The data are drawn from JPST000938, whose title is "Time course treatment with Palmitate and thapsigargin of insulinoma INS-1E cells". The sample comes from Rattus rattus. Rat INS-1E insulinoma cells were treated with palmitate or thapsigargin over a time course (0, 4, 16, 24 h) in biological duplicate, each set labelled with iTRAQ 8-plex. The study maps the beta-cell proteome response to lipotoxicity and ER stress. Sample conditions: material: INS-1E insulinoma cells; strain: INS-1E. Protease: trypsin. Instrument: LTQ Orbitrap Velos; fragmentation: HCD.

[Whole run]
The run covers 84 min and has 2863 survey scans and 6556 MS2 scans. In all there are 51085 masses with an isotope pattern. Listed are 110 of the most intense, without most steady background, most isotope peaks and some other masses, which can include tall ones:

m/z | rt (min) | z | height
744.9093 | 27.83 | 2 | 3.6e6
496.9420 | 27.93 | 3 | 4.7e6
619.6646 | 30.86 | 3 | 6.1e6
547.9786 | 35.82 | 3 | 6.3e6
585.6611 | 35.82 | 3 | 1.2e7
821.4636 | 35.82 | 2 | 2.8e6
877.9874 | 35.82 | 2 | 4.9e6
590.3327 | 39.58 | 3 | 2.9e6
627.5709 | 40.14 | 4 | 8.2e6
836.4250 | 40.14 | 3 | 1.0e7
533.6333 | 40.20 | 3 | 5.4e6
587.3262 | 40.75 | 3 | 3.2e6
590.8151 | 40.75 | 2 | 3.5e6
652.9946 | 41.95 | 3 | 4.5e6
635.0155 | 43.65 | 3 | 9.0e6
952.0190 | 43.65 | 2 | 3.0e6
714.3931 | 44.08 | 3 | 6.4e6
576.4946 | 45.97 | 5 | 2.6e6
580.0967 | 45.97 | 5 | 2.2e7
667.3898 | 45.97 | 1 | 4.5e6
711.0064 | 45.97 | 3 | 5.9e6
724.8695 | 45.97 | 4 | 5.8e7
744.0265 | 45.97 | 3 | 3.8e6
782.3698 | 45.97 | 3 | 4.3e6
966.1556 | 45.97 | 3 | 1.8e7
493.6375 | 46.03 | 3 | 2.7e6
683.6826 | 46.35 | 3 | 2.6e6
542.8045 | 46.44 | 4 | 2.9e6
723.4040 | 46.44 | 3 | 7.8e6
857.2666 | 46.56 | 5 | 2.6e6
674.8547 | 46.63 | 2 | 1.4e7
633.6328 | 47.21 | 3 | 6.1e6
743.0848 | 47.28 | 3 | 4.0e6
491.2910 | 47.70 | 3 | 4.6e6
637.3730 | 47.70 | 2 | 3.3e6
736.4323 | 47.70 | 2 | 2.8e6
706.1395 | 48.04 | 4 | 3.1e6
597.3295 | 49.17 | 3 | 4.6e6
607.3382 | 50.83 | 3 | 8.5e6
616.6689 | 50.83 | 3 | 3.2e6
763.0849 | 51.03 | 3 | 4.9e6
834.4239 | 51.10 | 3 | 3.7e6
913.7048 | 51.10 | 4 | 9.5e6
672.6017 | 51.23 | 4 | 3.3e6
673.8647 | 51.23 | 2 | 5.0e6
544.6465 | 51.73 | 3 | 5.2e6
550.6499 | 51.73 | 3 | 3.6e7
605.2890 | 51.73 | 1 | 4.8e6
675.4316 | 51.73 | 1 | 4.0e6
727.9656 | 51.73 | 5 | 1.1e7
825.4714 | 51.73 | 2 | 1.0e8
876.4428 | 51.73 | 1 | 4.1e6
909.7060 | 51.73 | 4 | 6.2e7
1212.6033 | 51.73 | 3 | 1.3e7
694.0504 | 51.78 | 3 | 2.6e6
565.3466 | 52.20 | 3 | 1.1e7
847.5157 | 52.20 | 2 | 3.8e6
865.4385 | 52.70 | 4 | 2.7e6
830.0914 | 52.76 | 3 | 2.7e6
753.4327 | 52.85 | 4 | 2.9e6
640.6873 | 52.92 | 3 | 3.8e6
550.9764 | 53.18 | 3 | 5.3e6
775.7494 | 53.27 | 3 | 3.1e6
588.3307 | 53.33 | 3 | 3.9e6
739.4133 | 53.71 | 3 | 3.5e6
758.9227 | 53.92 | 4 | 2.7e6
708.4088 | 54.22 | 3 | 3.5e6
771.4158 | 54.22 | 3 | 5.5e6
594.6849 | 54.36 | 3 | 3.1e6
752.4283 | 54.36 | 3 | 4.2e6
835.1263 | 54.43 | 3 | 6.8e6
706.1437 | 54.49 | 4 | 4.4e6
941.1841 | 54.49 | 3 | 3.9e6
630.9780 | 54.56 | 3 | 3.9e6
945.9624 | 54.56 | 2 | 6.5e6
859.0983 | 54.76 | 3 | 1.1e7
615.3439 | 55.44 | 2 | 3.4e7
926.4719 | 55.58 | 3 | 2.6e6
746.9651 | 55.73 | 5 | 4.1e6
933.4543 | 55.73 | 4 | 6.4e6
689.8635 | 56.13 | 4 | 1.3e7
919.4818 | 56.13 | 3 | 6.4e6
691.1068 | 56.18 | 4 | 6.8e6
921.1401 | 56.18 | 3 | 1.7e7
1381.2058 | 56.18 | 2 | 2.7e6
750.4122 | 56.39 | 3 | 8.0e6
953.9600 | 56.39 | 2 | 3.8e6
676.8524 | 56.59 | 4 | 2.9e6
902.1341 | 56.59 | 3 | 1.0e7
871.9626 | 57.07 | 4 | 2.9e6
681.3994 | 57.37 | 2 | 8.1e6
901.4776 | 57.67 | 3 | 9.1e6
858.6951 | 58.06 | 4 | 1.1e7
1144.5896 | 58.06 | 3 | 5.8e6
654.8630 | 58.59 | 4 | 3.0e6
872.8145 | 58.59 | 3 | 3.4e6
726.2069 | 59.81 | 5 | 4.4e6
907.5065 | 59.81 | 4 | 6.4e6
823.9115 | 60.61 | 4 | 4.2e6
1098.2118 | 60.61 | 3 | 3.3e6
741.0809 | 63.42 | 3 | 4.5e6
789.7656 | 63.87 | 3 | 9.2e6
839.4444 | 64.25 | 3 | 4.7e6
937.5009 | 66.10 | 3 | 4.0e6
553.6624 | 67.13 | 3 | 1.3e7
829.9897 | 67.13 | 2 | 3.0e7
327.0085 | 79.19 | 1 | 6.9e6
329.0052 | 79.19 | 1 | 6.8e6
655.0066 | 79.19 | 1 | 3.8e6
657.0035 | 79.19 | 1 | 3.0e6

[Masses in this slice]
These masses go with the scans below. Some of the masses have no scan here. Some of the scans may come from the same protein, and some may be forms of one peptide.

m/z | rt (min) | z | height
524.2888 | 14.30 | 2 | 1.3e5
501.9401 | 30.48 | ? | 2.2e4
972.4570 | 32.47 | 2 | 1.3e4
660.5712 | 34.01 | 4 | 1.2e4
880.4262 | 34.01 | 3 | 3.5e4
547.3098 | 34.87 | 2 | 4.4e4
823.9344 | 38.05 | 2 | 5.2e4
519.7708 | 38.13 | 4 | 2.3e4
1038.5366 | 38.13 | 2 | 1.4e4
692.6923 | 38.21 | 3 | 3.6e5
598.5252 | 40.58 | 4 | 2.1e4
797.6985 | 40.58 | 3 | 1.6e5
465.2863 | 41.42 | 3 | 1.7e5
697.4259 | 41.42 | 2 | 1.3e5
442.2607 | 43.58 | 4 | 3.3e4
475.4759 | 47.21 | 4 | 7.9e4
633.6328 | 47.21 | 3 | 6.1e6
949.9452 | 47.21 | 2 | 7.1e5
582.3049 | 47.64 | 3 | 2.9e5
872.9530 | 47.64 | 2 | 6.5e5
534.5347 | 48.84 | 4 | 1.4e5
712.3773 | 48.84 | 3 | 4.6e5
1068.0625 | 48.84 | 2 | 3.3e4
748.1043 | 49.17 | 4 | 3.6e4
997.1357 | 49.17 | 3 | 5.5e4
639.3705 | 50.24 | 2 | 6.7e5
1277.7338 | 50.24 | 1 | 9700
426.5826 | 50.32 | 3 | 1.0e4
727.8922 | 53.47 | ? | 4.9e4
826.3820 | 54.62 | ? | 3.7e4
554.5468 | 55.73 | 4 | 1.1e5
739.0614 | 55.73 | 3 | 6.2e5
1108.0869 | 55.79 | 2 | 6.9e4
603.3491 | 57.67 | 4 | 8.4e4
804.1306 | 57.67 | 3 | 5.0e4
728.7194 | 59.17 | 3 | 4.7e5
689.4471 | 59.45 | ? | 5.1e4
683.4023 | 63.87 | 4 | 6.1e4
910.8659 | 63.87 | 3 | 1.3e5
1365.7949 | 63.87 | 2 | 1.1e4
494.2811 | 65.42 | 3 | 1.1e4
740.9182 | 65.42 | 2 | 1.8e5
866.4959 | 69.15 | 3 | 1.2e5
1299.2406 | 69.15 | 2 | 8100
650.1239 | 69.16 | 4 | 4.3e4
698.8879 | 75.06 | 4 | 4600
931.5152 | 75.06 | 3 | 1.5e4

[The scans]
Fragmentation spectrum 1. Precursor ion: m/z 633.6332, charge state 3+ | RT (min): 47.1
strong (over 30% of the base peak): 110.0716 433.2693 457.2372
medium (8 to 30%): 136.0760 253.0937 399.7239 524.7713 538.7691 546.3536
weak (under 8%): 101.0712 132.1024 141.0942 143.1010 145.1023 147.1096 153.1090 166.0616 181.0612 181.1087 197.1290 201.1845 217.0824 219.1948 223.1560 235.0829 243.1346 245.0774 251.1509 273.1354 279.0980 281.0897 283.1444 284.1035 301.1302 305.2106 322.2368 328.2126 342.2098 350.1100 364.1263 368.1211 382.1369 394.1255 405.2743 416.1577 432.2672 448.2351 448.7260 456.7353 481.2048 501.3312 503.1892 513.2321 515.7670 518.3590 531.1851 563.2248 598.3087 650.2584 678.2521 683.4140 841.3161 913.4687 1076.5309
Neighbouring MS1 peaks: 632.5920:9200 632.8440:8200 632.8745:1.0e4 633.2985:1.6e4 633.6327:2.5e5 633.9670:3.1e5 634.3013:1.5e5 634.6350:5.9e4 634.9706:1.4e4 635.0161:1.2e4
Peak assignments: 110.0716 imm. H | 457.2372 b5++ | 433.2693 b1 | 136.0760 imm. Y | 253.0937 int(HD) | 546.3536 b2 | 538.7691 b6++ | 399.7239 b4++ | 518.3590 a2 | 342.2098 b3++ | 368.1211 int(HDD) | 301.1302 int(YH) | 405.2743 a1 | 217.0824 int(DE-CO) | 416.1577 int(YHD) | 394.1255 int(DDY) | 913.4687 b5 | 364.1263 int(HDE-H2O) | 513.2321 y4 | 305.2106 intact tag | 245.0774 int(DE) | 448.7260 b5-NH3++ | 382.1369 int(HDE) | 531.1851 int(HDDY) | 448.2351 b5-H2O++ | 243.1346 y2-H2O | 273.1354 int(YH-CO) | 251.1509 int(LH) | 1076.5309 b6 | 683.4140 b3 | 481.2048 int(LHDD) | 223.1560 int(LH-CO) | 279.0980 int(DY) | 132.1024 y1 | 101.0712 imm. Q | 563.2248 int(FYHD)
Best hit: [iTRAQ8plex]-QLHDDYFYHDEL, secure
Protein: Reticulocalbin-2 (Rcn2, Q62703, Rattus norvegicus)

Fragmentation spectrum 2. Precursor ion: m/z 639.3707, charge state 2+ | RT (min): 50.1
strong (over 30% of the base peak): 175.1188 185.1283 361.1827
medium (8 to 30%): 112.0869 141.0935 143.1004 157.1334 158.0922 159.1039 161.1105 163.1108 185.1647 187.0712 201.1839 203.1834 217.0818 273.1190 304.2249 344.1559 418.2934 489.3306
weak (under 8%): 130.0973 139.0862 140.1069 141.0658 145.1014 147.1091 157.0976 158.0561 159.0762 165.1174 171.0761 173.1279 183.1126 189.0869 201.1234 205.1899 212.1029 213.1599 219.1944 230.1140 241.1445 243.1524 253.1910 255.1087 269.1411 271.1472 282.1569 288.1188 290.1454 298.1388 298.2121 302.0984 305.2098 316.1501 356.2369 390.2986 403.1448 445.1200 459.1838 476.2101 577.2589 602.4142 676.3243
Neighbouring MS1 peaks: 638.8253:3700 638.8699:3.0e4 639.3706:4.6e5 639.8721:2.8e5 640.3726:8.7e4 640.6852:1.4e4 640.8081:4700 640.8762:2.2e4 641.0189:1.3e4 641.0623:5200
Peak assignments: 175.1188 y1 | 361.1827 y3 | 185.1283 int(AL) | 418.2934 b1 | 158.0922 y1-NH3 | 157.1334 int(AL-CO) | 489.3306 b2 | 273.1190 y2-NH3 | 217.0818 int(TD) | 185.1647 int(LV-CO) | 187.0712 int(DA) | 112.0869 imm. R-NH3 | 344.1559 y3-NH3 | 159.0762 int(DA-CO) | 390.2986 a1 | 213.1599 int(LV) | 201.1234 int(VT) | 290.1454 y2 | 298.1388 int(VTD-H2O) | 288.1188 int(TDA) | 305.2098 intact tag | 476.2101 y4 | 602.4142 b3 | 183.1126 int(VT-H2O) | 403.1448 int(TDAD) | 577.2589 y5 | 316.1501 int(VTD) | 459.1838 y4-NH3 | 189.0869 int(TD-CO) | 302.0984 int(DAD) | 173.1279 int(VT-CO) | 676.3243 y6
Best hit: [iTRAQ8plex]-LALVTDADR, secure
Protein: Transmembrane protein 63B (Tmem63b, A0ABK0LLA6, Rattus norvegicus)

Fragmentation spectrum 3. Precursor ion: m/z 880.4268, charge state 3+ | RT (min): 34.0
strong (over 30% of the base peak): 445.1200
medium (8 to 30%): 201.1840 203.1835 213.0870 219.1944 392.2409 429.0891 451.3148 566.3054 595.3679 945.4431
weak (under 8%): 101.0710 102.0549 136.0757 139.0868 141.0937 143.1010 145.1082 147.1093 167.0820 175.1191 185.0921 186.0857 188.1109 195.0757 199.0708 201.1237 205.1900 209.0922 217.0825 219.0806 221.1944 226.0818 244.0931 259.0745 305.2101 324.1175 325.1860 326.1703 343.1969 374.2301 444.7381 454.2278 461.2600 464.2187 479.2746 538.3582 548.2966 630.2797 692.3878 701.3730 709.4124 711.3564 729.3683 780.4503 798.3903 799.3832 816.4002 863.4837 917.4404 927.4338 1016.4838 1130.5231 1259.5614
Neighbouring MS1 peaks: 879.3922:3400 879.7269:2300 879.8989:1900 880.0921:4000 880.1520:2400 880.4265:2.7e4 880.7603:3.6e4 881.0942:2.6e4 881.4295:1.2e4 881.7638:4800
Peak assignments: 945.4431 b6 | 451.3148 y1 | 595.3679 y3 | 392.2409 b1 | 566.3054 b3 | 729.3683 b4 | 326.1703 int(PDL) | 709.4124 y4 | 780.4503 y5 | 1016.4838 b7 | 711.3564 b4-H2O | 701.3730 a4 | 816.4002 b5 | 548.2966 b3-H2O | 798.3903 b5-H2O | 136.0757 imm. Y | 1130.5231 b8 | 454.2278 int(PDLQ) | 479.2746 b2 | 1259.5614 b9 | 305.2101 intact tag | 863.4837 y6-CH4SO | 102.0549 imm. E | 917.4404 a6 | 927.4338 b6-H2O | 461.2600 b2-H2O | 799.3832 b5-H2O isotope | 692.3878 y4-NH3 | 101.0710 imm. Q
Best hit: [iTRAQ8plex]-SSSYSEANEPDLQM[Oxidation]ANGSK[iTRAQ8plex], secure
Protein: Disabled homolog 2-interacting protein (Dab2ip, Q6P730, Rattus norvegicus)

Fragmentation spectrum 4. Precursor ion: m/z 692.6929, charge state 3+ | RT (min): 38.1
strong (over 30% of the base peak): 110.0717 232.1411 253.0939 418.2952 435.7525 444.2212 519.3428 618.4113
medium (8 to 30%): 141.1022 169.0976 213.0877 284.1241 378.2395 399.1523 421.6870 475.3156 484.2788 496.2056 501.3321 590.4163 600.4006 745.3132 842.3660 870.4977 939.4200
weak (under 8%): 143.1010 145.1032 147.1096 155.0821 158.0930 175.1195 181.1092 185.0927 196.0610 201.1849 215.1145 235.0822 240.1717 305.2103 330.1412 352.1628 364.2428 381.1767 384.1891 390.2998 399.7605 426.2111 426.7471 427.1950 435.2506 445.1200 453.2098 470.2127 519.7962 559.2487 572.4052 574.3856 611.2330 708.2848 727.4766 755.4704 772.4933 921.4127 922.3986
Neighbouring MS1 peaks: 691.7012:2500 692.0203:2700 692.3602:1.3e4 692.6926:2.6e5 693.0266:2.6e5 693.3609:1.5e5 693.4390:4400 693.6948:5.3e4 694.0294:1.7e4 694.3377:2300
Peak assignments: 232.1411 y2 | 444.2212 y4 | 435.7525 b5++ | 110.0717 imm. H | 618.4113 b3 | 418.2952 b1 | 519.3428 b2 | 253.0939 int(HD) | 501.3321 b2-H2O | 600.4006 b3-H2O | 399.1523 int(PGED) | 842.3660 y8 | 496.2056 int(PPGED) | 870.4977 b5 | 939.4200 y9 | 745.3132 y7 | 169.0976 int(PA) | 378.2395 b4++ | 421.6870 y8++ | 484.2788 b6++ | 284.1241 int(DPA) | 213.0877 int(DP) | 141.1022 int(PA-CO) | 590.4163 a3 | 470.2127 y9++ | 427.1950 y4-NH3 | 305.2103 intact tag | 755.4704 b4 | 175.1195 y1 | 519.7962 b7++ | 390.2998 a1 | 559.2487 y5 | 155.0821 int(PG) | 352.1628 int(VHD) | 453.2098 int(TVHD) | 381.1767 int(PPGE) | 215.1145 y2-NH3 | 185.0927 int(DP-CO) | 611.2330 int(PGEDPD) | 158.0930 y1-NH3 | 426.7471 b5-H2O++ | 727.4766 a4 | 921.4127 y9-H2O | 922.3986 y9-NH3 | 330.1412 y3-NH3 | 426.2111 y4-H2O
Best hit: [iTRAQ8plex]-ITVHDPAVPPGEDPDGR, secure
Protein: Valine--tRNA ligase (Vars1, Q04462, Rattus norvegicus)

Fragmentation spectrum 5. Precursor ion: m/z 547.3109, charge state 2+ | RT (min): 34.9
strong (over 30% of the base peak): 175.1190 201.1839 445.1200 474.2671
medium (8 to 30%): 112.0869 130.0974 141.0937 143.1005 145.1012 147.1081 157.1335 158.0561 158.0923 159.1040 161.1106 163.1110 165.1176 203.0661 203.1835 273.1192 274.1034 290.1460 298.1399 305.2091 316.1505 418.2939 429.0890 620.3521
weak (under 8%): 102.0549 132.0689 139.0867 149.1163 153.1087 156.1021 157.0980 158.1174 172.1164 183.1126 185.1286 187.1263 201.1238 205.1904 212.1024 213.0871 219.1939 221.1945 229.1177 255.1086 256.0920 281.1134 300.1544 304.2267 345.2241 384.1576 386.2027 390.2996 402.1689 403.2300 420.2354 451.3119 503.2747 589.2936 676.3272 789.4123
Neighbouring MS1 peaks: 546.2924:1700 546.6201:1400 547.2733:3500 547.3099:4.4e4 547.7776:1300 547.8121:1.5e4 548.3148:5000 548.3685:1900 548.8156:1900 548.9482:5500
Peak assignments: 175.1190 y1 | 474.2671 y4 | 273.1192 y2-NH3 | 158.0923 y1-NH3 | 274.1034 int(SDA) | 620.3521 b3 | 112.0869 imm. R-NH3 | 290.1460 y2 | 418.2939 b1 | 305.2091 intact tag | 403.2300 y3 | 300.1544 int(DAI) | 676.3272 y6 | 386.2027 y3-NH3 | 589.2936 y5 | 390.2996 a1 | 256.0920 int(SDA-H2O)
Best hit: [iTRAQ8plex]-ISDAIDR, secure
Protein: Mitogen-activated protein kinase kinase kinase 4 (Map3k4, A0A8I5ZUS1, Rattus norvegicus)

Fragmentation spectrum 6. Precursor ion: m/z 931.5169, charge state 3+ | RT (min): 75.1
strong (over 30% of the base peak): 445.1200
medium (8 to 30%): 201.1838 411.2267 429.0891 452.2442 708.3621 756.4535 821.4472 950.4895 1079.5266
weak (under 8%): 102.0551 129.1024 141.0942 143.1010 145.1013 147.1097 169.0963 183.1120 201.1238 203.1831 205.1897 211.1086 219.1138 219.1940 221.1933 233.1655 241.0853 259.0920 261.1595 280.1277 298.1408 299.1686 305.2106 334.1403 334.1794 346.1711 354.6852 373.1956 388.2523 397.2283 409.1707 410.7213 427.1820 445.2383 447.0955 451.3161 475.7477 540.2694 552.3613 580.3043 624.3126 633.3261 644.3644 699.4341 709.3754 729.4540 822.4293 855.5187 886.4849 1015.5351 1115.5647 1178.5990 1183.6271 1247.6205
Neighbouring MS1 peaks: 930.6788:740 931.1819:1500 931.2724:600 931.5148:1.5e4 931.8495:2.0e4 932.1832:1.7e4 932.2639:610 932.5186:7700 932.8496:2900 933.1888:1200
Peak assignments: 708.3621 b3 | 821.4472 b4 | 950.4895 b5 | 1079.5266 b6 | 452.2442 b1 | 756.4535 y4 | 451.3161 y1 | 1247.6205 b8-H2O | 552.3613 y2 | 855.5187 y5 | 334.1403 int(FAD) | 580.3043 b2 | 644.3644 b3-CH4SO | 886.4849 b5-CH4SO | 1015.5351 b6-CH4SO | 1178.5990 b7 | 699.4341 y3 | 709.3754 b3 isotope | 102.0551 imm. E | 305.2106 intact tag
Best hit: [iTRAQ8plex]-M[Oxidation]QQIEEVSILFADIVGFTK[iTRAQ8plex], secure
Protein: Adenylate cyclase type 9 (Adcy9, M0R5U4, Rattus norvegicus)

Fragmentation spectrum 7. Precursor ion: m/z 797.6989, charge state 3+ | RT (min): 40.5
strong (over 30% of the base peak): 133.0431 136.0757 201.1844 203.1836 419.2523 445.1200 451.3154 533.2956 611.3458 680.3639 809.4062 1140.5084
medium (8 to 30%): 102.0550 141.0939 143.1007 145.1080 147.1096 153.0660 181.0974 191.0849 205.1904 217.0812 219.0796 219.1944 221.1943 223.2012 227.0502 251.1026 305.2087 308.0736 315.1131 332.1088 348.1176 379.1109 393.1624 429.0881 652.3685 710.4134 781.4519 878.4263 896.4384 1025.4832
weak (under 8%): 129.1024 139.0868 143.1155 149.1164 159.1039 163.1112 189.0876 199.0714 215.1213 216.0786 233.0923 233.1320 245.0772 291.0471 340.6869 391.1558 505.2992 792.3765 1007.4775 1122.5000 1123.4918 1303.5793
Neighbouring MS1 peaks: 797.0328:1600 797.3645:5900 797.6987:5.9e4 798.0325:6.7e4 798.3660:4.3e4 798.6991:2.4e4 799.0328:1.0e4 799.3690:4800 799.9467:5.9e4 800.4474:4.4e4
Peak assignments: 136.0757 imm. Y | 611.3458 y2 | 533.2956 b2 | 809.4062 b4 | 1140.5084 b7 | 419.2523 b1 | 680.3639 b3 | 451.3154 y1 | 133.0431 imm. C(cam) | 652.3685 a3 | 710.4134 y3 | 332.1088 int(SED) | 1025.4832 b6 | 217.0812 int(ES) | 308.0736 int(C[Carbamidomethyl]M[Oxidation]) | 896.4384 b5 | 191.0849 int(M[Oxidation]A-CO) | 781.4519 y4 | 878.4263 b5-H2O | 102.0550 imm. E | 305.2087 intact tag | 219.0796 int(M[Oxidation]A) | 379.1109 int(C[Carbamidomethyl]M[Oxidation]A) | 199.0714 int(ES-H2O) | 1123.4918 b7-H2O isotope | 245.0772 int(ED) | 505.2992 a2 | 1303.5793 b8 | 1122.5000 b7-H2O | 792.3765 b4-NH3 | 189.0876 int(ES-CO) | 1007.4775 b6-H2O | 391.1558 int(NFE)
Best hit: [iTRAQ8plex]-NNFESEDYC[Carbamidomethyl]M[Oxidation]AVC[Carbamidomethyl]K[iTRAQ8plex], secure
Protein: Amyloid beta precursor like protein 2 (Aplp2, P15943, Rattus norvegicus)

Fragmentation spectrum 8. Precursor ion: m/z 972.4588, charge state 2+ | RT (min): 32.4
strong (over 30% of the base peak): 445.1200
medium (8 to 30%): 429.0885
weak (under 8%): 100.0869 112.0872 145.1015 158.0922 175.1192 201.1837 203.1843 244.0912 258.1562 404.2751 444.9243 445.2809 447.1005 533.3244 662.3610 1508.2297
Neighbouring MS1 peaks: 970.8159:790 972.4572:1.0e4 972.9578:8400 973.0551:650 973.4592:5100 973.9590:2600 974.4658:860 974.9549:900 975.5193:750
Peak assignments: no assignments
Best hit: no peptide assigned

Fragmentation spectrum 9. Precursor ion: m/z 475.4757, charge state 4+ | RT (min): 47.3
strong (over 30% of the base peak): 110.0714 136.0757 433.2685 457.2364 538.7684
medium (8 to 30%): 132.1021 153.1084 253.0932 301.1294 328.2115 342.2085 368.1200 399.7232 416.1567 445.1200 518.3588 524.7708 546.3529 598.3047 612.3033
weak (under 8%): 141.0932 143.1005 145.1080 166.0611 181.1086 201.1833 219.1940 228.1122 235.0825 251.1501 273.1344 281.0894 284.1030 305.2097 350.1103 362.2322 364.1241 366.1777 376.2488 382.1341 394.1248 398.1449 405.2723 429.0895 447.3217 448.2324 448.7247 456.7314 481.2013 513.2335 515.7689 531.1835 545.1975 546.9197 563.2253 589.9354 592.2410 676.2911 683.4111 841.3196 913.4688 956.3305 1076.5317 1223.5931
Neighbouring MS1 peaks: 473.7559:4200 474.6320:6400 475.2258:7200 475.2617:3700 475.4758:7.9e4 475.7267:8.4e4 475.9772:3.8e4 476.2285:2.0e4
The same neutral mass as scan 1, at another charge and at about the same time. Recurring here: that scan's b3++, b4++, b5, b5++, b6, b6++, y1 and y4.
Peak assignments: 457.2364 b5++ | 110.0714 imm. H | 433.2685 b1 | 136.0757 imm. Y | 538.7684 b6++ | 253.0932 int(HD) | 546.3529 b2 | 301.1294 int(YH) | 399.7232 b4++ | 342.2085 b3++ | 416.1567 int(YHD) | 132.1021 y1 | 368.1200 int(HDD) | 612.3033 b7++ | 518.3588 a2 | 546.9197 b10+++ | 913.4688 b5 | 1076.5317 b6 | 273.1344 int(YH-CO) | 382.1341 int(HDE) | 448.7247 b5-NH3++ | 448.2324 b5-H2O++ | 364.1241 int(HDE-H2O) | 405.2723 a1 | 305.2097 intact tag | 251.1501 int(LH) | 481.2013 int(LHDD) | 531.1835 int(HDDY) | 1223.5931 b7 | 676.2911 y5 | 545.1975 int(YHDE) | 513.2335 y4 | 683.4111 b3 | 589.9354 b11+++ | 563.2253 int(FYHD) | 394.1248 int(DDY) | 366.1777 int(LHD)
Best hit: [iTRAQ8plex]-QLHDDYFYHDEL, secure
Protein: Reticulocalbin-2 (Rcn2, Q62703, Rattus norvegicus)

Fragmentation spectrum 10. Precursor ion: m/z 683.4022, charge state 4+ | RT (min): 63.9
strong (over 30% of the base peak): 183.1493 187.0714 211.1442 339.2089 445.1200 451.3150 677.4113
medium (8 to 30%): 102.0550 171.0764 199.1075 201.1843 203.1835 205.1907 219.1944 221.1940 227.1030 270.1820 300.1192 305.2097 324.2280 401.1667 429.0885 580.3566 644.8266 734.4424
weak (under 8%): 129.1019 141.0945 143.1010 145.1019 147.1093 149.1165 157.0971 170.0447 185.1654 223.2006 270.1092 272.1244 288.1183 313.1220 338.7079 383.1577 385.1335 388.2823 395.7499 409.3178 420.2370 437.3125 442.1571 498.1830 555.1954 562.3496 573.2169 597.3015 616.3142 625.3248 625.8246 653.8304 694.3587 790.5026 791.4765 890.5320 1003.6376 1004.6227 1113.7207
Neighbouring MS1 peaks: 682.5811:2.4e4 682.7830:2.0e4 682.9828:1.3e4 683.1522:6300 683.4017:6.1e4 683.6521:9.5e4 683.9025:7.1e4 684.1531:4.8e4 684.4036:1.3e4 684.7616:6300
Peak assignments: 677.4113 y3 | 339.2089 y3++ | 451.3150 y1 | 211.1442 int(PI) | 187.0714 int(GE) | 183.1493 int(PI-CO) | 324.2280 int(PIL) | 580.3566 y2 | 300.1192 b3 | 305.2097 intact tag | 102.0550 imm. E | 199.1075 int(PE-CO) | 227.1030 int(PE) | 270.1820 int(GVL) | 734.4424 int(GPFK[iTRAQ8plex]) | 171.0764 b2 | 401.1667 b4 | 644.8266 b10-H2O++ | 790.5026 y4 | 653.8304 b10++ | 694.3587 b11-H2O++ | 383.1577 b4-H2O | 562.3496 y2-H2O | 498.1830 b5-H2O | 288.1183 int(GET) | 1113.7207 y7 | 270.1092 int(DGP) | 395.7499 y4++ | 129.1019 int(GV-CO) | 437.3125 int(PILL) | 625.8246 b9++ isotope | 555.1954 b6-H2O | 625.3248 b9++ | 573.2169 b6 | 272.1244 a3 | 157.0971 int(GV) | 616.3142 b9-H2O++
Best hit: [Acetyl]-AGETDGPFK[iTRAQ8plex]GVLVPILLPEK[iTRAQ8plex], secure
Protein: Mannose-P-dolichol utilization defect 1 protein (Mpdu1, A6HFS6, Rattus norvegicus)

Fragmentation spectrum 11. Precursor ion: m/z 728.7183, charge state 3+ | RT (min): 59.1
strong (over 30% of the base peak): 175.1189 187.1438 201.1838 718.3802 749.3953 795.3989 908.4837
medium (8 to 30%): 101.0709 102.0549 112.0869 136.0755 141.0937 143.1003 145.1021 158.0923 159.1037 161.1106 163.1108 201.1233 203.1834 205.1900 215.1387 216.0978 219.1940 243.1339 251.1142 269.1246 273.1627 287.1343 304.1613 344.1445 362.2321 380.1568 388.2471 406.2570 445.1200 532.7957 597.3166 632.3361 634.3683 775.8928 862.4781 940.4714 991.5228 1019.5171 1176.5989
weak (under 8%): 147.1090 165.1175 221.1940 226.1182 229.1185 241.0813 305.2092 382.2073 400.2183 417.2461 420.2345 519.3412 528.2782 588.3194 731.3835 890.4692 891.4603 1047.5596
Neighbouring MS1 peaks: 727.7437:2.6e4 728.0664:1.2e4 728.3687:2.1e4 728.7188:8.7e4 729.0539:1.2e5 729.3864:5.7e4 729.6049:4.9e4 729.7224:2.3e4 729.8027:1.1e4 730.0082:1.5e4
Peak assignments: 175.1189 y1 | 749.3953 b4 | 718.3802 y11++ | 795.3989 y6 | 908.4837 y7 | 632.3361 y5 | 597.3166 y9++ | 136.0755 imm. Y | 406.2570 b1 | 158.0923 y1-NH3 | 102.0549 imm. E | 634.3683 b3 | 215.1387 int(LE-CO) | 775.8928 y12++ | 532.7957 y8++ | 112.0869 imm. R-NH3 | 862.4781 b5 | 243.1339 int(LE) | 201.1233 int(ID-CO) | 991.5228 b6 | 101.0709 imm. Q | 344.1445 int(IDD) | 304.1613 y2 | 216.0978 int(SQ) | 287.1343 y2-NH3 | 1176.5989 y9-NH3 | 891.4603 y7-NH3 | 417.2461 y3 | 1047.5596 y8-NH3 | 528.2782 y4-NH3 | 400.2183 y3-NH3 | 890.4692 y7-H2O | 731.3835 b4-H2O | 229.1185 int(ID) | 519.3412 b2 | 305.2092 intact tag
Best hit: [iTRAQ8plex]-TIDDLEERLYSQLER, secure
Protein: Isoform 3 of Tropomyosin alpha-3 chain (Tpm3, Q63610-3, Rattus norvegicus)

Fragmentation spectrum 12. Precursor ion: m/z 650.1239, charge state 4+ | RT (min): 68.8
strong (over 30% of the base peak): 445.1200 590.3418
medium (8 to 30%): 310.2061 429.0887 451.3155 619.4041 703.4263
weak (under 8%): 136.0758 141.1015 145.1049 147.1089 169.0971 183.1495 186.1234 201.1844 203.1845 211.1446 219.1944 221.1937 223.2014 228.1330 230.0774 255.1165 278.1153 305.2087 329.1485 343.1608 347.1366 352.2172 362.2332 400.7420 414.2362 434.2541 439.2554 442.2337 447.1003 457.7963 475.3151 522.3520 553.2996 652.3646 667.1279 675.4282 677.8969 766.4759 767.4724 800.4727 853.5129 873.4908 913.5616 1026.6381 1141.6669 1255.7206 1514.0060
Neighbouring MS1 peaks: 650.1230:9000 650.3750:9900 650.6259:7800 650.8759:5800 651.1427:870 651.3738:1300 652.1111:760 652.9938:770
Peak assignments: 590.3418 b3 | 703.4263 b4 | 619.4041 y3 | 451.3155 y1 | 310.2061 y3++ | 522.3520 y2 | 913.5616 b6 | 439.2554 int(LDIP) | 136.0758 imm. Y | 652.3646 int(PLLDNV) | 553.2996 int(PLLDN) | 475.3151 b2 | 362.2332 b1 | 329.1485 int(DNV) | 675.4282 a4 | 305.2087 intact tag | 343.1608 int(LDN) | 1141.6669 b8 | 1026.6381 b7 | 442.2337 int(LDNV) | 766.4759 y4 | 800.4727 b5 | 1255.7206 b9
Best hit: [iTRAQ8plex]-GLDIPLLDNVINYSFPAK[iTRAQ8plex], secure
Protein: ATP-dependent RNA helicase DDX54 (Ddx54, D3ZHY6, Rattus norvegicus)

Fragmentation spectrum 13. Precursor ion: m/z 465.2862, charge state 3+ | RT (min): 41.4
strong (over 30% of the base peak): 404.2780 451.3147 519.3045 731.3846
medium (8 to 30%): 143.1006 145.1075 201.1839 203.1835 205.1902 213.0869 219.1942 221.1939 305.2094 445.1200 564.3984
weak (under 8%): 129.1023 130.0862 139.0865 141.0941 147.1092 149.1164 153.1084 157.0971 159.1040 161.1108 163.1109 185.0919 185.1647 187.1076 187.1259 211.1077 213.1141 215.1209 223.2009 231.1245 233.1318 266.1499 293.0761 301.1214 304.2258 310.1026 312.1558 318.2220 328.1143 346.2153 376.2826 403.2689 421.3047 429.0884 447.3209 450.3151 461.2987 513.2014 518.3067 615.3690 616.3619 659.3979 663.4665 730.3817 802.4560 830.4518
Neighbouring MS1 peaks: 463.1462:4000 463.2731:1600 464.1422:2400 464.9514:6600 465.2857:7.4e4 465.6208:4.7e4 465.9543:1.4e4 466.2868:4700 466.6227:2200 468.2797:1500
Peak assignments: 519.3045 b2 | 451.3147 y1 | 731.3846 b4 | 404.2780 b1 | 213.0869 int(DP) | 564.3984 y2 | 305.2094 intact tag | 376.2826 a1 | 328.1143 int(DPD) | 185.0919 int(DP-CO) | 830.4518 b5 | 312.1558 int(PDV) | 802.4560 a5 | 663.4665 y3 | 616.3619 b3
Best hit: [iTRAQ8plex]-VDPDVLK[iTRAQ8plex], secure
Protein: Protein BTG3 (Btg3, O88677, Rattus norvegicus)

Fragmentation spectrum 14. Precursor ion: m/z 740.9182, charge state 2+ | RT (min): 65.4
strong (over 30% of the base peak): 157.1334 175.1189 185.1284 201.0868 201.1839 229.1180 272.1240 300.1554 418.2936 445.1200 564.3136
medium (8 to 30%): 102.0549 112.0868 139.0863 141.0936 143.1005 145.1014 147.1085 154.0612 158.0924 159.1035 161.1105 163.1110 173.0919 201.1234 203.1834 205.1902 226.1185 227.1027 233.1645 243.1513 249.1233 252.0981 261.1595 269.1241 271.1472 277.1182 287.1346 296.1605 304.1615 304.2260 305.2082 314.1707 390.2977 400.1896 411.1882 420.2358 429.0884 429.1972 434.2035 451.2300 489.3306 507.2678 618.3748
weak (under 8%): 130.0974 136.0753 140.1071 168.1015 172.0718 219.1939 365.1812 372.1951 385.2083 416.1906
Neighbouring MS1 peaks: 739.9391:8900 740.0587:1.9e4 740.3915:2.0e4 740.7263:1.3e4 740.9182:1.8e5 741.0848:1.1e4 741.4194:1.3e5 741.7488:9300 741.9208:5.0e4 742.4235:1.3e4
Peak assignments: 175.1189 y1 | 564.3136 y4 | 300.1554 int(ALD) | 418.2936 b1 | 272.1240 int(AEA) | 158.0924 y1-NH3 | 314.1707 int(EAL) | 287.1346 y2-NH3 | 102.0549 imm. E | 618.3748 b3 | 434.2035 y3-NH3 | 489.3306 b2 | 112.0868 imm. R-NH3 | 304.1615 y2 | 451.2300 y3 | 429.1972 int(EALD) | 296.1605 int(EAL-H2O) | 305.2082 intact tag | 390.2977 a1 | 385.2083 int(AEAL)
Best hit: [iTRAQ8plex]-LAEALDLFER, secure
Protein: Pentatricopeptide repeat-containing protein 1, mitochondrial (Ptcd1, A2VD13, Rattus norvegicus)

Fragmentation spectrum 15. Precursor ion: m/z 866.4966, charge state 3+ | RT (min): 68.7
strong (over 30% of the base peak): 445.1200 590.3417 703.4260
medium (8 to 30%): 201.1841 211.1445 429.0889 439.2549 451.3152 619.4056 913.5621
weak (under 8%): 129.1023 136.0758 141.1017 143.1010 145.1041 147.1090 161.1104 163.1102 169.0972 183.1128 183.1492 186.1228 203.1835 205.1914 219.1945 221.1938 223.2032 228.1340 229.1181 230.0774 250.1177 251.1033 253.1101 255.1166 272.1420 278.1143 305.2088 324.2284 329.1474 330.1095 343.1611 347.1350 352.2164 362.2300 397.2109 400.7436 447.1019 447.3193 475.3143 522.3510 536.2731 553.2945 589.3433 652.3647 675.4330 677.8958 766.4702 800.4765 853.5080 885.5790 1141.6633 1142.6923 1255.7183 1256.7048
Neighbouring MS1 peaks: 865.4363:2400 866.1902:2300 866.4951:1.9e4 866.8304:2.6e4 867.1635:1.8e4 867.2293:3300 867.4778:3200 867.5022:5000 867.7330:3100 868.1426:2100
Same neutral mass as scan 12, in a different charge state and at about the same time. Recurring here: scan 12's b5, b6, b8, b9, y1, y2, y3 and y4.
Peak assignments: 590.3417 b3 | 703.4260 b4 | 619.4056 y3 | 913.5621 b6 | 439.2549 int(LDIP) | 451.3152 y1 | 211.1445 int(IP) | 183.1492 int(IP-CO) | 362.2300 b1 | 475.3143 b2 | 675.4330 a4 | 230.0774 int(DN) | 522.3510 y2 | 553.2945 int(PLLDN) | 141.1017 int(PA-CO) | 228.1340 int(IN) | 136.0758 imm. Y | 343.1611 int(LDN) | 800.4765 b5 | 278.1143 int(NY) | 229.1181 int(LD) | 324.2284 int(IPL) | 305.2088 intact tag | 1141.6633 b8 | 447.3193 a2 | 652.3647 int(PLLDNV) | 766.4702 y4 | 853.5080 y5 | 329.1474 int(DNV) | 1255.7183 b9 | 1256.7048 b9 isotope | 250.1177 int(NY-CO) | 169.0972 int(PA) | 251.1033 int(YS)
Best hit: [iTRAQ8plex]-GLDIPLLDNVINYSFPAK[iTRAQ8plex], secure
Protein: ATP-dependent RNA helicase DDX54 (Ddx54, D3ZHY6, Rattus norvegicus)

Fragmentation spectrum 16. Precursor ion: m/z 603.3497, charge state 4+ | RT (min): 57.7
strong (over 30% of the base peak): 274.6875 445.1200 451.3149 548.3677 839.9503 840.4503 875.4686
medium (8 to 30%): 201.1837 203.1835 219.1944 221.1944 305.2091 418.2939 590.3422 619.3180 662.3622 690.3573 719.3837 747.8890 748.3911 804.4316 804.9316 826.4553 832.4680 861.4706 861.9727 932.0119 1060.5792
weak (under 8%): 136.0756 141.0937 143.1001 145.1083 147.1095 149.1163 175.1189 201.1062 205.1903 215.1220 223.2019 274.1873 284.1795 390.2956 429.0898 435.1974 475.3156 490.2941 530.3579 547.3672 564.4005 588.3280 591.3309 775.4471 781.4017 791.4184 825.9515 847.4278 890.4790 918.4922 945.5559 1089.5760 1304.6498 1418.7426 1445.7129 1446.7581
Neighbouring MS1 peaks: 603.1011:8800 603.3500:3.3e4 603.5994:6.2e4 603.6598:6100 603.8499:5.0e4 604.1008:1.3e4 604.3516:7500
Peak assignments: 274.6875 y2++ | 548.3677 y2 | 451.3149 y1 | 840.4503 b12++ isotope | 839.9503 b12++ | 875.4686 b13++ | 1060.5792 b7 | 418.2939 b1 | 748.3911 b10++ isotope | 747.8890 b10++ | 719.3837 b4 | 804.9316 b11++ isotope | 590.3422 b3 | 804.4316 b11++ | 832.4680 b5 | 305.2091 intact tag | 932.0119 b14++ | 435.1974 int(DYR) | 530.3579 y2-H2O | 945.5559 b6 | 475.3156 b2 | 390.2956 a1 | 136.0756 imm. Y
Best hit: [iTRAQ8plex]-LGDEILDYRDLAALPK[iTRAQ8plex], secure
Protein: Actin-binding LIM protein 2 (Ablim2, Q6KC51, Rattus norvegicus)

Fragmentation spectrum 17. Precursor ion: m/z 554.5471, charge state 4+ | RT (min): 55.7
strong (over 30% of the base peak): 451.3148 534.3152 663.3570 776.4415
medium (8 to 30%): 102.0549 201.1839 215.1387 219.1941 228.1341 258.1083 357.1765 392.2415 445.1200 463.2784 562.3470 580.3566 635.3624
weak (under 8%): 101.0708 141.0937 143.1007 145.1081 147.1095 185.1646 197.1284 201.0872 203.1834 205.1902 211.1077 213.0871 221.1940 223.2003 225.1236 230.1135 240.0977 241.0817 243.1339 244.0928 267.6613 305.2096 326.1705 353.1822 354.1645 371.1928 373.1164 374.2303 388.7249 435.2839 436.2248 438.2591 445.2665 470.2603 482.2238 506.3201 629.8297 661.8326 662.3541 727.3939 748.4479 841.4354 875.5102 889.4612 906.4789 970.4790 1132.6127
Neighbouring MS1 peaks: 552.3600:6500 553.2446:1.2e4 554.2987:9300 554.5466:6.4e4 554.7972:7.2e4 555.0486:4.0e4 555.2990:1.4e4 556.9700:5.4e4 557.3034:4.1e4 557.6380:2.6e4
Peak assignments: 663.3570 b4 | 776.4415 b5 | 451.3148 y1 | 534.3152 b3 | 463.2784 b2 | 580.3566 y2 | 258.1083 int(QE) | 102.0549 imm. E | 228.1341 int(VQ) | 635.3624 a4 | 392.2415 b1 | 357.1765 int(VQE) | 562.3470 y2-H2O | 215.1387 int(EI-CO) | 240.0977 int(QE-H2O) | 875.5102 b6 | 243.1339 int(EI) | 445.2665 b2-H2O | 305.2096 intact tag | 230.1135 int(QE-CO) | 906.4789 y5-CH4SO | 506.3201 a3 | 201.0872 int(AE) | 970.4790 y5 | 371.1928 int(QEI) | 748.4479 a5 | 101.0708 imm. Q | 841.4354 y4 | 470.2603 int(EIVQ) | 727.3939 y3 | 435.2839 a2 | 353.1822 int(QEI-H2O) | 244.0928 int(EN) | 661.8326 y8-H2O++ | 225.1236 int(EI-H2O) | 1132.6127 b8
Best hit: [iTRAQ8plex]-SAAEIVQEIENM[Oxidation]EK[iTRAQ8plex], secure
Protein: E3 ubiquitin-protein ligase RAD18 (Rad18, A0JPN0, Rattus norvegicus)

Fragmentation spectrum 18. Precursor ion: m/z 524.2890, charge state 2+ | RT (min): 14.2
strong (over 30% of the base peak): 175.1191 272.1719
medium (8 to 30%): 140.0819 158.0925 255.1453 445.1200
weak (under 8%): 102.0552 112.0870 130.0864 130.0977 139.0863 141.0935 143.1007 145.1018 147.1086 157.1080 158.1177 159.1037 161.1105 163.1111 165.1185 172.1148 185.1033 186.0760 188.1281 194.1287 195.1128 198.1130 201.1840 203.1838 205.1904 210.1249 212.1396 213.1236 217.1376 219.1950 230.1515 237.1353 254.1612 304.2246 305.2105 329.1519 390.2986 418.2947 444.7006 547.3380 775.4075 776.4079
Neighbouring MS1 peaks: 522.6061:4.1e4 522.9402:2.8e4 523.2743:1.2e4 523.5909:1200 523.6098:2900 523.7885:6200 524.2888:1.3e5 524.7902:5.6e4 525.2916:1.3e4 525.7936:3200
Peak assignments: 175.1191 y1 | 272.1719 y2 | 255.1453 y2-NH3 | 158.0925 y1-NH3 | 112.0870 imm. R-NH3 | 254.1612 y2-H2O | 157.1080 y1-H2O | 776.4079 b5 | 305.2105 intact tag | 102.0552 imm. E
Best hit: [iTRAQ8plex]-ESPTGPR, outside chance
Protein: RCG32349 (rCG_32349, A6JXJ0, Rattus norvegicus), if the peptide is right

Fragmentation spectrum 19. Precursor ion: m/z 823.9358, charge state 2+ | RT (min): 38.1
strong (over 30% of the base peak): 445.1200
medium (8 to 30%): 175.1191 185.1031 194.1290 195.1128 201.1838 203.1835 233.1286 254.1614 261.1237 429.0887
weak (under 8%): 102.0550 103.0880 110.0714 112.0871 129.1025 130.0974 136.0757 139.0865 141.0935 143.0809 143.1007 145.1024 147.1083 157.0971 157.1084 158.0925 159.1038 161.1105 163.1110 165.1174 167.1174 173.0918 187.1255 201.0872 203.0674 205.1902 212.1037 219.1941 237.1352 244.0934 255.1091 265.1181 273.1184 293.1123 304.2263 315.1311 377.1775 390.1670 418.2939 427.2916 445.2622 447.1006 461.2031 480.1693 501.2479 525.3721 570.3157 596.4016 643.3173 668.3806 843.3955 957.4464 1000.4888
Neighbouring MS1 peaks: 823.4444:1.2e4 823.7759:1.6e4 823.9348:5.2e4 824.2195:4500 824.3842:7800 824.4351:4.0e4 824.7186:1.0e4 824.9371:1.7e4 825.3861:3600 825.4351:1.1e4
Peak assignments: no assignments
Best hit: no confident match

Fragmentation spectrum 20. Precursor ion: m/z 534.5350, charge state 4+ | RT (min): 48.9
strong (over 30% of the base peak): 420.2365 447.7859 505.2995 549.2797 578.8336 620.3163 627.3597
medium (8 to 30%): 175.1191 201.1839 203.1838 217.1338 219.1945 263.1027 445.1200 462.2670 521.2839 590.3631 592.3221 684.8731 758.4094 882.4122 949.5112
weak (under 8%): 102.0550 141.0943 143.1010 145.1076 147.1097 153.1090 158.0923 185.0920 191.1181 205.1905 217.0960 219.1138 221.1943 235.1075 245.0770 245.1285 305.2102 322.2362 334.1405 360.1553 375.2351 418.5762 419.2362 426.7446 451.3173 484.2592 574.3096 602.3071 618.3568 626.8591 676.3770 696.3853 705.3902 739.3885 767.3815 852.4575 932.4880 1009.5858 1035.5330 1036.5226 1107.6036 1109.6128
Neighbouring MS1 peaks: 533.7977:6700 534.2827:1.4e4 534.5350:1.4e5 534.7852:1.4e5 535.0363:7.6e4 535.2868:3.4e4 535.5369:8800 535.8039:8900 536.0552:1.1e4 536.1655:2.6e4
Peak assignments: 627.3597 y8++ | 549.2797 b2 | 620.3163 b3 | 420.2365 b1 | 578.8336 y7++ | 447.7859 y5++ | 505.2995 y6++ | 175.1191 y1 | 882.4122 b5 | 462.2670 y4 | 263.1027 int(FD) | 521.2839 a2 | 217.1338 int(PF-CO) | 592.3221 a3 | 684.8731 y9++ | 758.4094 y10++ | 418.5762 y8+++ | 191.1181 int(AF-CO) | 767.3815 b4 | 360.1553 int(FDP) | 602.3071 b3-H2O | 305.2102 intact tag | 375.2351 y3 | 102.0550 imm. E | 618.3568 y8-H2O++ | 739.3885 a4 | 235.1075 int(FD-CO) | 245.1285 int(PF) | 1009.5858 y6 | 158.0923 y1-NH3 | 334.1405 int(AFD) | 219.1138 int(AF)
Best hit: [iTRAQ8plex]-DEAFDPFDK[iTRAQ8plex]SSLR, secure
Protein: 1-phosphatidylinositol 4,5-bisphosphate phosphodiesterase gamma-1 (Plcg1, P10686, Rattus norvegicus)

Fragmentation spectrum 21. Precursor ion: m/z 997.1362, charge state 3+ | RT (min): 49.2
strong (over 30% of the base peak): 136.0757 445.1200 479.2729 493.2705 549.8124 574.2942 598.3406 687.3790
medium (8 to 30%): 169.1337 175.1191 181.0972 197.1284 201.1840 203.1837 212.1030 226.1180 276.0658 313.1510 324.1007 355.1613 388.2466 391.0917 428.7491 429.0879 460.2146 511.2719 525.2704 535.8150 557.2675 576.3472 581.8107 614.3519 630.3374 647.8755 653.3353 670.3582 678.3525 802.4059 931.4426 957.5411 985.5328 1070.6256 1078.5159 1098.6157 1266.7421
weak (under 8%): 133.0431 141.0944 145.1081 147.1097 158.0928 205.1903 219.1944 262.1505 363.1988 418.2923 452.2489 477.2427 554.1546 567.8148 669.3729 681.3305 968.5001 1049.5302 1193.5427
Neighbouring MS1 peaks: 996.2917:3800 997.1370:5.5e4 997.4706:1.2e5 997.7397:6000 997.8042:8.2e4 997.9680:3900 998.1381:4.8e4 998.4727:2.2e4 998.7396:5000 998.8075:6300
Peak assignments: 687.3790 y6 | 574.2942 y5 | 136.0757 imm. Y | 525.2704 b6++ | 175.1191 y1 | 985.5328 b6-CH4SO | 391.0917 int(C[Carbamidomethyl]DD) | 557.2675 y5-NH3 | 1078.5159 y9 | 581.8107 b7++ | 355.1613 int(PQE) | 630.3374 b8++ | 802.4059 y7 | 460.2146 y4-NH3 | 313.1510 int(PNT) | 1098.6157 b7-CH4SO | 670.3582 y6-NH3 | 931.4426 y8 | 678.3525 b3-NH3 | 262.1505 y2 | 669.3729 y6-H2O | 477.2427 y4 | 158.0928 y1-NH3 | 363.1988 y3 | 1193.5427 y10 | 1049.5302 b6 | 133.0431 imm. C(cam) | 554.1546 int(YC[Carbamidomethyl]DD) | 452.2489 b1
Best hit: [iTRAQ8plex]-M[Oxidation]SRPQELPVYC[Carbamidomethyl]DDFEDLPNTSR, secure
Protein: [histone H3]-lysine(36) N-trimethyltransferase (Setd2, A0A8I6AUV5, Rattus norvegicus)

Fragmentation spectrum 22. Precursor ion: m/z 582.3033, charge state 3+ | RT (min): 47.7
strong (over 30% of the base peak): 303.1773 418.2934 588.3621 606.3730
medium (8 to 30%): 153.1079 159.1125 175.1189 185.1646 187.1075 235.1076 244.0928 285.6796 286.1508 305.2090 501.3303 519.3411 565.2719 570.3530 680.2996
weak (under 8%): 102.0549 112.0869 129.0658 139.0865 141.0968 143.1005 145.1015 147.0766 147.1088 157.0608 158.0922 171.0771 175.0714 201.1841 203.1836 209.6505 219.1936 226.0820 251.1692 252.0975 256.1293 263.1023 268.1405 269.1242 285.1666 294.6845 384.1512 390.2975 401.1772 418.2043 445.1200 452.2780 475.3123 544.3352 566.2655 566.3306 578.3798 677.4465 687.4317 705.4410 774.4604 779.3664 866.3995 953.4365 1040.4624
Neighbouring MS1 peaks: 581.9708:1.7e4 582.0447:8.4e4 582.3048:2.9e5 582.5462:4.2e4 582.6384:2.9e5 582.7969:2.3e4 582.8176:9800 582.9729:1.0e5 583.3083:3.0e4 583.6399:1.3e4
Peak assignments: 303.1773 y2 | 418.2934 b1 | 588.3621 b3-H2O | 606.3730 b3 | 680.2996 y5 | 501.3303 b2-H2O | 565.2719 y4 | 175.1189 y1 | 159.1125 int(SV-CO) | 286.1508 y2-NH3 | 305.2090 intact tag | 519.3411 b2 | 244.0928 int(DQ) | 187.1075 int(SV) | 235.1076 int(DF-CO) | 779.3664 y6 | 705.4410 b4 | 390.2975 a1 | 285.1666 y2-H2O | 866.3995 y7 | 687.4317 b4-H2O | 157.0608 int(SS-H2O) | 263.1023 int(DF) | 578.3798 a3 | 158.0922 y1-NH3 | 1040.4624 y9 | 147.0766 int(SS-CO) | 566.2655 y4 isotope | 175.0714 int(SS) | 774.4604 b5-H2O | 953.4365 y8 | 418.2043 y3 | 112.0869 imm. R-NH3 | 401.1772 y3-NH3 | 677.4465 a4
Best hit: [iTRAQ8plex]-LTSVSSSVDFDQR, secure
Protein: Transmembrane protein 63B (Tmem63b, A0ABK0LLA6, Rattus norvegicus)

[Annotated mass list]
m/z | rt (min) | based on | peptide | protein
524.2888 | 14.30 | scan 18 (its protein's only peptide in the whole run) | [iTRAQ8plex]-ESPTGPR (only a guess) | RCG32349 (A6JXJ0), if the peptide is right (rests on one peptide)
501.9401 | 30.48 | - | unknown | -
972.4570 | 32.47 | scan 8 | unknown | -
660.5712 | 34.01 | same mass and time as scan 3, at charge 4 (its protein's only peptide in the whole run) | [iTRAQ8plex]-SSSYSEANEPDLQM[Oxidation]ANGSK[iTRAQ8plex] | Dab2ip (rests on one peptide)
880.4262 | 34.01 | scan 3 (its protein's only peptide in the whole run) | [iTRAQ8plex]-SSSYSEANEPDLQM[Oxidation]ANGSK[iTRAQ8plex] | Dab2ip (rests on one peptide)
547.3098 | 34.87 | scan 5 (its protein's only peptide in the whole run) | [iTRAQ8plex]-ISDAIDR | Map3k4 (rests on one peptide)
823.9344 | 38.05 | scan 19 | unknown | -
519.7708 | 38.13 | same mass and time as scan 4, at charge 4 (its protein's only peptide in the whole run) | [iTRAQ8plex]-ITVHDPAVPPGEDPDGR | Vars1 (rests on one peptide)
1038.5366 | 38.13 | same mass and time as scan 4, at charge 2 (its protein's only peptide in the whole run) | [iTRAQ8plex]-ITVHDPAVPPGEDPDGR | Vars1 (rests on one peptide)
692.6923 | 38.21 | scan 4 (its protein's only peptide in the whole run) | [iTRAQ8plex]-ITVHDPAVPPGEDPDGR | Vars1 (rests on one peptide)
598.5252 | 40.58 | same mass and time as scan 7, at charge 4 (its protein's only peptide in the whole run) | [iTRAQ8plex]-NNFESEDYC[Carbamidomethyl]M[Oxidation]AVC[Carbamidomethyl]K[iTRAQ8plex] | Aplp2 (rests on one peptide)
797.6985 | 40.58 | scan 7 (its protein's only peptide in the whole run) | [iTRAQ8plex]-NNFESEDYC[Carbamidomethyl]M[Oxidation]AVC[Carbamidomethyl]K[iTRAQ8plex] | Aplp2 (rests on one peptide)
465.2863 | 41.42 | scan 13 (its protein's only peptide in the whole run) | [iTRAQ8plex]-VDPDVLK[iTRAQ8plex] | Btg3 (rests on one peptide)
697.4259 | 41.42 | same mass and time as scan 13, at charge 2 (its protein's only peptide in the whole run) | [iTRAQ8plex]-VDPDVLK[iTRAQ8plex] | Btg3 (rests on one peptide)
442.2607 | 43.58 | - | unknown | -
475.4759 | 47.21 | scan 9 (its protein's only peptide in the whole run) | [iTRAQ8plex]-QLHDDYFYHDEL | Rcn2 (rests on one peptide)
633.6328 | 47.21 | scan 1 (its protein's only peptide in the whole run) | [iTRAQ8plex]-QLHDDYFYHDEL | Rcn2 (rests on one peptide)
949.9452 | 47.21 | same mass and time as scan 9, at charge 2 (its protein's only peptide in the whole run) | [iTRAQ8plex]-QLHDDYFYHDEL | Rcn2 (rests on one peptide)
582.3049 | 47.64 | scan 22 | [iTRAQ8plex]-LTSVSSSVDFDQR | Tmem63b
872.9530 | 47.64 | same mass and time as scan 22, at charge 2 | [iTRAQ8plex]-LTSVSSSVDFDQR | Tmem63b
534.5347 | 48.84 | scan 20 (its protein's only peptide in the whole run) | [iTRAQ8plex]-DEAFDPFDK[iTRAQ8plex]SSLR | Plcg1 (rests on one peptide)
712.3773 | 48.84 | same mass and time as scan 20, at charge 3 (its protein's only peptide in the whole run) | [iTRAQ8plex]-DEAFDPFDK[iTRAQ8plex]SSLR | Plcg1 (rests on one peptide)
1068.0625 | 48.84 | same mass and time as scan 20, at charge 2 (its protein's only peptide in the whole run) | [iTRAQ8plex]-DEAFDPFDK[iTRAQ8plex]SSLR | Plcg1 (rests on one peptide)
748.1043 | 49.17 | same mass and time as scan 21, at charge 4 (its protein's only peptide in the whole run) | [iTRAQ8plex]-M[Oxidation]SRPQELPVYC[Carbamidomethyl]DDFEDLPNTSR | Setd2 (rests on one peptide)
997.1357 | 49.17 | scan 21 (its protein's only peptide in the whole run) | [iTRAQ8plex]-M[Oxidation]SRPQELPVYC[Carbamidomethyl]DDFEDLPNTSR | Setd2 (rests on one peptide)
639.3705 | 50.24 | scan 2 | [iTRAQ8plex]-LALVTDADR | Tmem63b
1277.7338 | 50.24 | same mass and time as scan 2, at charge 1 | [iTRAQ8plex]-LALVTDADR | Tmem63b
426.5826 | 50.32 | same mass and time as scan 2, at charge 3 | [iTRAQ8plex]-LALVTDADR | Tmem63b
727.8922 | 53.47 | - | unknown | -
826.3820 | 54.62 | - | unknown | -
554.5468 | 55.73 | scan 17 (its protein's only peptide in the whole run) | [iTRAQ8plex]-SAAEIVQEIENM[Oxidation]EK[iTRAQ8plex] | Rad18 (rests on one peptide)
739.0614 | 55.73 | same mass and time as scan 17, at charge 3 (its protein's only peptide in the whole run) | [iTRAQ8plex]-SAAEIVQEIENM[Oxidation]EK[iTRAQ8plex] | Rad18 (rests on one peptide)
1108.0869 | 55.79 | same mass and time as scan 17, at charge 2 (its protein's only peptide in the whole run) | [iTRAQ8plex]-SAAEIVQEIENM[Oxidation]EK[iTRAQ8plex] | Rad18 (rests on one peptide)
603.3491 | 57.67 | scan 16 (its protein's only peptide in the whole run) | [iTRAQ8plex]-LGDEILDYRDLAALPK[iTRAQ8plex] | Ablim2 (rests on one peptide)
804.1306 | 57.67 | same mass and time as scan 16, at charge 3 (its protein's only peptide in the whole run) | [iTRAQ8plex]-LGDEILDYRDLAALPK[iTRAQ8plex] | Ablim2 (rests on one peptide)
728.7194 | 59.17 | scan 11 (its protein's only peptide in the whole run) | [iTRAQ8plex]-TIDDLEERLYSQLER | Tpm3 (rests on one peptide)
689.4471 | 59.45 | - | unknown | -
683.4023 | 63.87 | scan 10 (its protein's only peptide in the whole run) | [Acetyl]-AGETDGPFK[iTRAQ8plex]GVLVPILLPEK[iTRAQ8plex] | Mpdu1 (rests on one peptide)
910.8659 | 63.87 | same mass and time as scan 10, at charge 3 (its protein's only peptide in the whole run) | [Acetyl]-AGETDGPFK[iTRAQ8plex]GVLVPILLPEK[iTRAQ8plex] | Mpdu1 (rests on one peptide)
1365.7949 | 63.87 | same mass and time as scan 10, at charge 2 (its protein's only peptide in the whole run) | [Acetyl]-AGETDGPFK[iTRAQ8plex]GVLVPILLPEK[iTRAQ8plex] | Mpdu1 (rests on one peptide)
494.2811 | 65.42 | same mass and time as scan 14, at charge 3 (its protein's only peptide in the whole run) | [iTRAQ8plex]-LAEALDLFER | Ptcd1 (rests on one peptide)
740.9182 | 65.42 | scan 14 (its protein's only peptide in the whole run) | [iTRAQ8plex]-LAEALDLFER | Ptcd1 (rests on one peptide)
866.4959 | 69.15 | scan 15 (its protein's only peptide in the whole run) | [iTRAQ8plex]-GLDIPLLDNVINYSFPAK[iTRAQ8plex] | Ddx54 (rests on one peptide)
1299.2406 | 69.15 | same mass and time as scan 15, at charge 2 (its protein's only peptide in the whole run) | [iTRAQ8plex]-GLDIPLLDNVINYSFPAK[iTRAQ8plex] | Ddx54 (rests on one peptide)
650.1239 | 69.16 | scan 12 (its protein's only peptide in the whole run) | [iTRAQ8plex]-GLDIPLLDNVINYSFPAK[iTRAQ8plex] | Ddx54 (rests on one peptide)
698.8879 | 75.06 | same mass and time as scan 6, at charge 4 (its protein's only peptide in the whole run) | [iTRAQ8plex]-M[Oxidation]QQIEEVSILFADIVGFTK[iTRAQ8plex] | Adcy9 (rests on one peptide)
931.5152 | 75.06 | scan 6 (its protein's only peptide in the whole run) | [iTRAQ8plex]-M[Oxidation]QQIEEVSILFADIVGFTK[iTRAQ8plex] | Adcy9 (rests on one peptide)

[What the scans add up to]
- Scans 2 and 22: 2 peptides of Transmembrane protein 63B (Tmem63b, A0ABK0LLA6, Rattus norvegicus). These scans cover residues 72-80 and 109-121 of its 845 residues.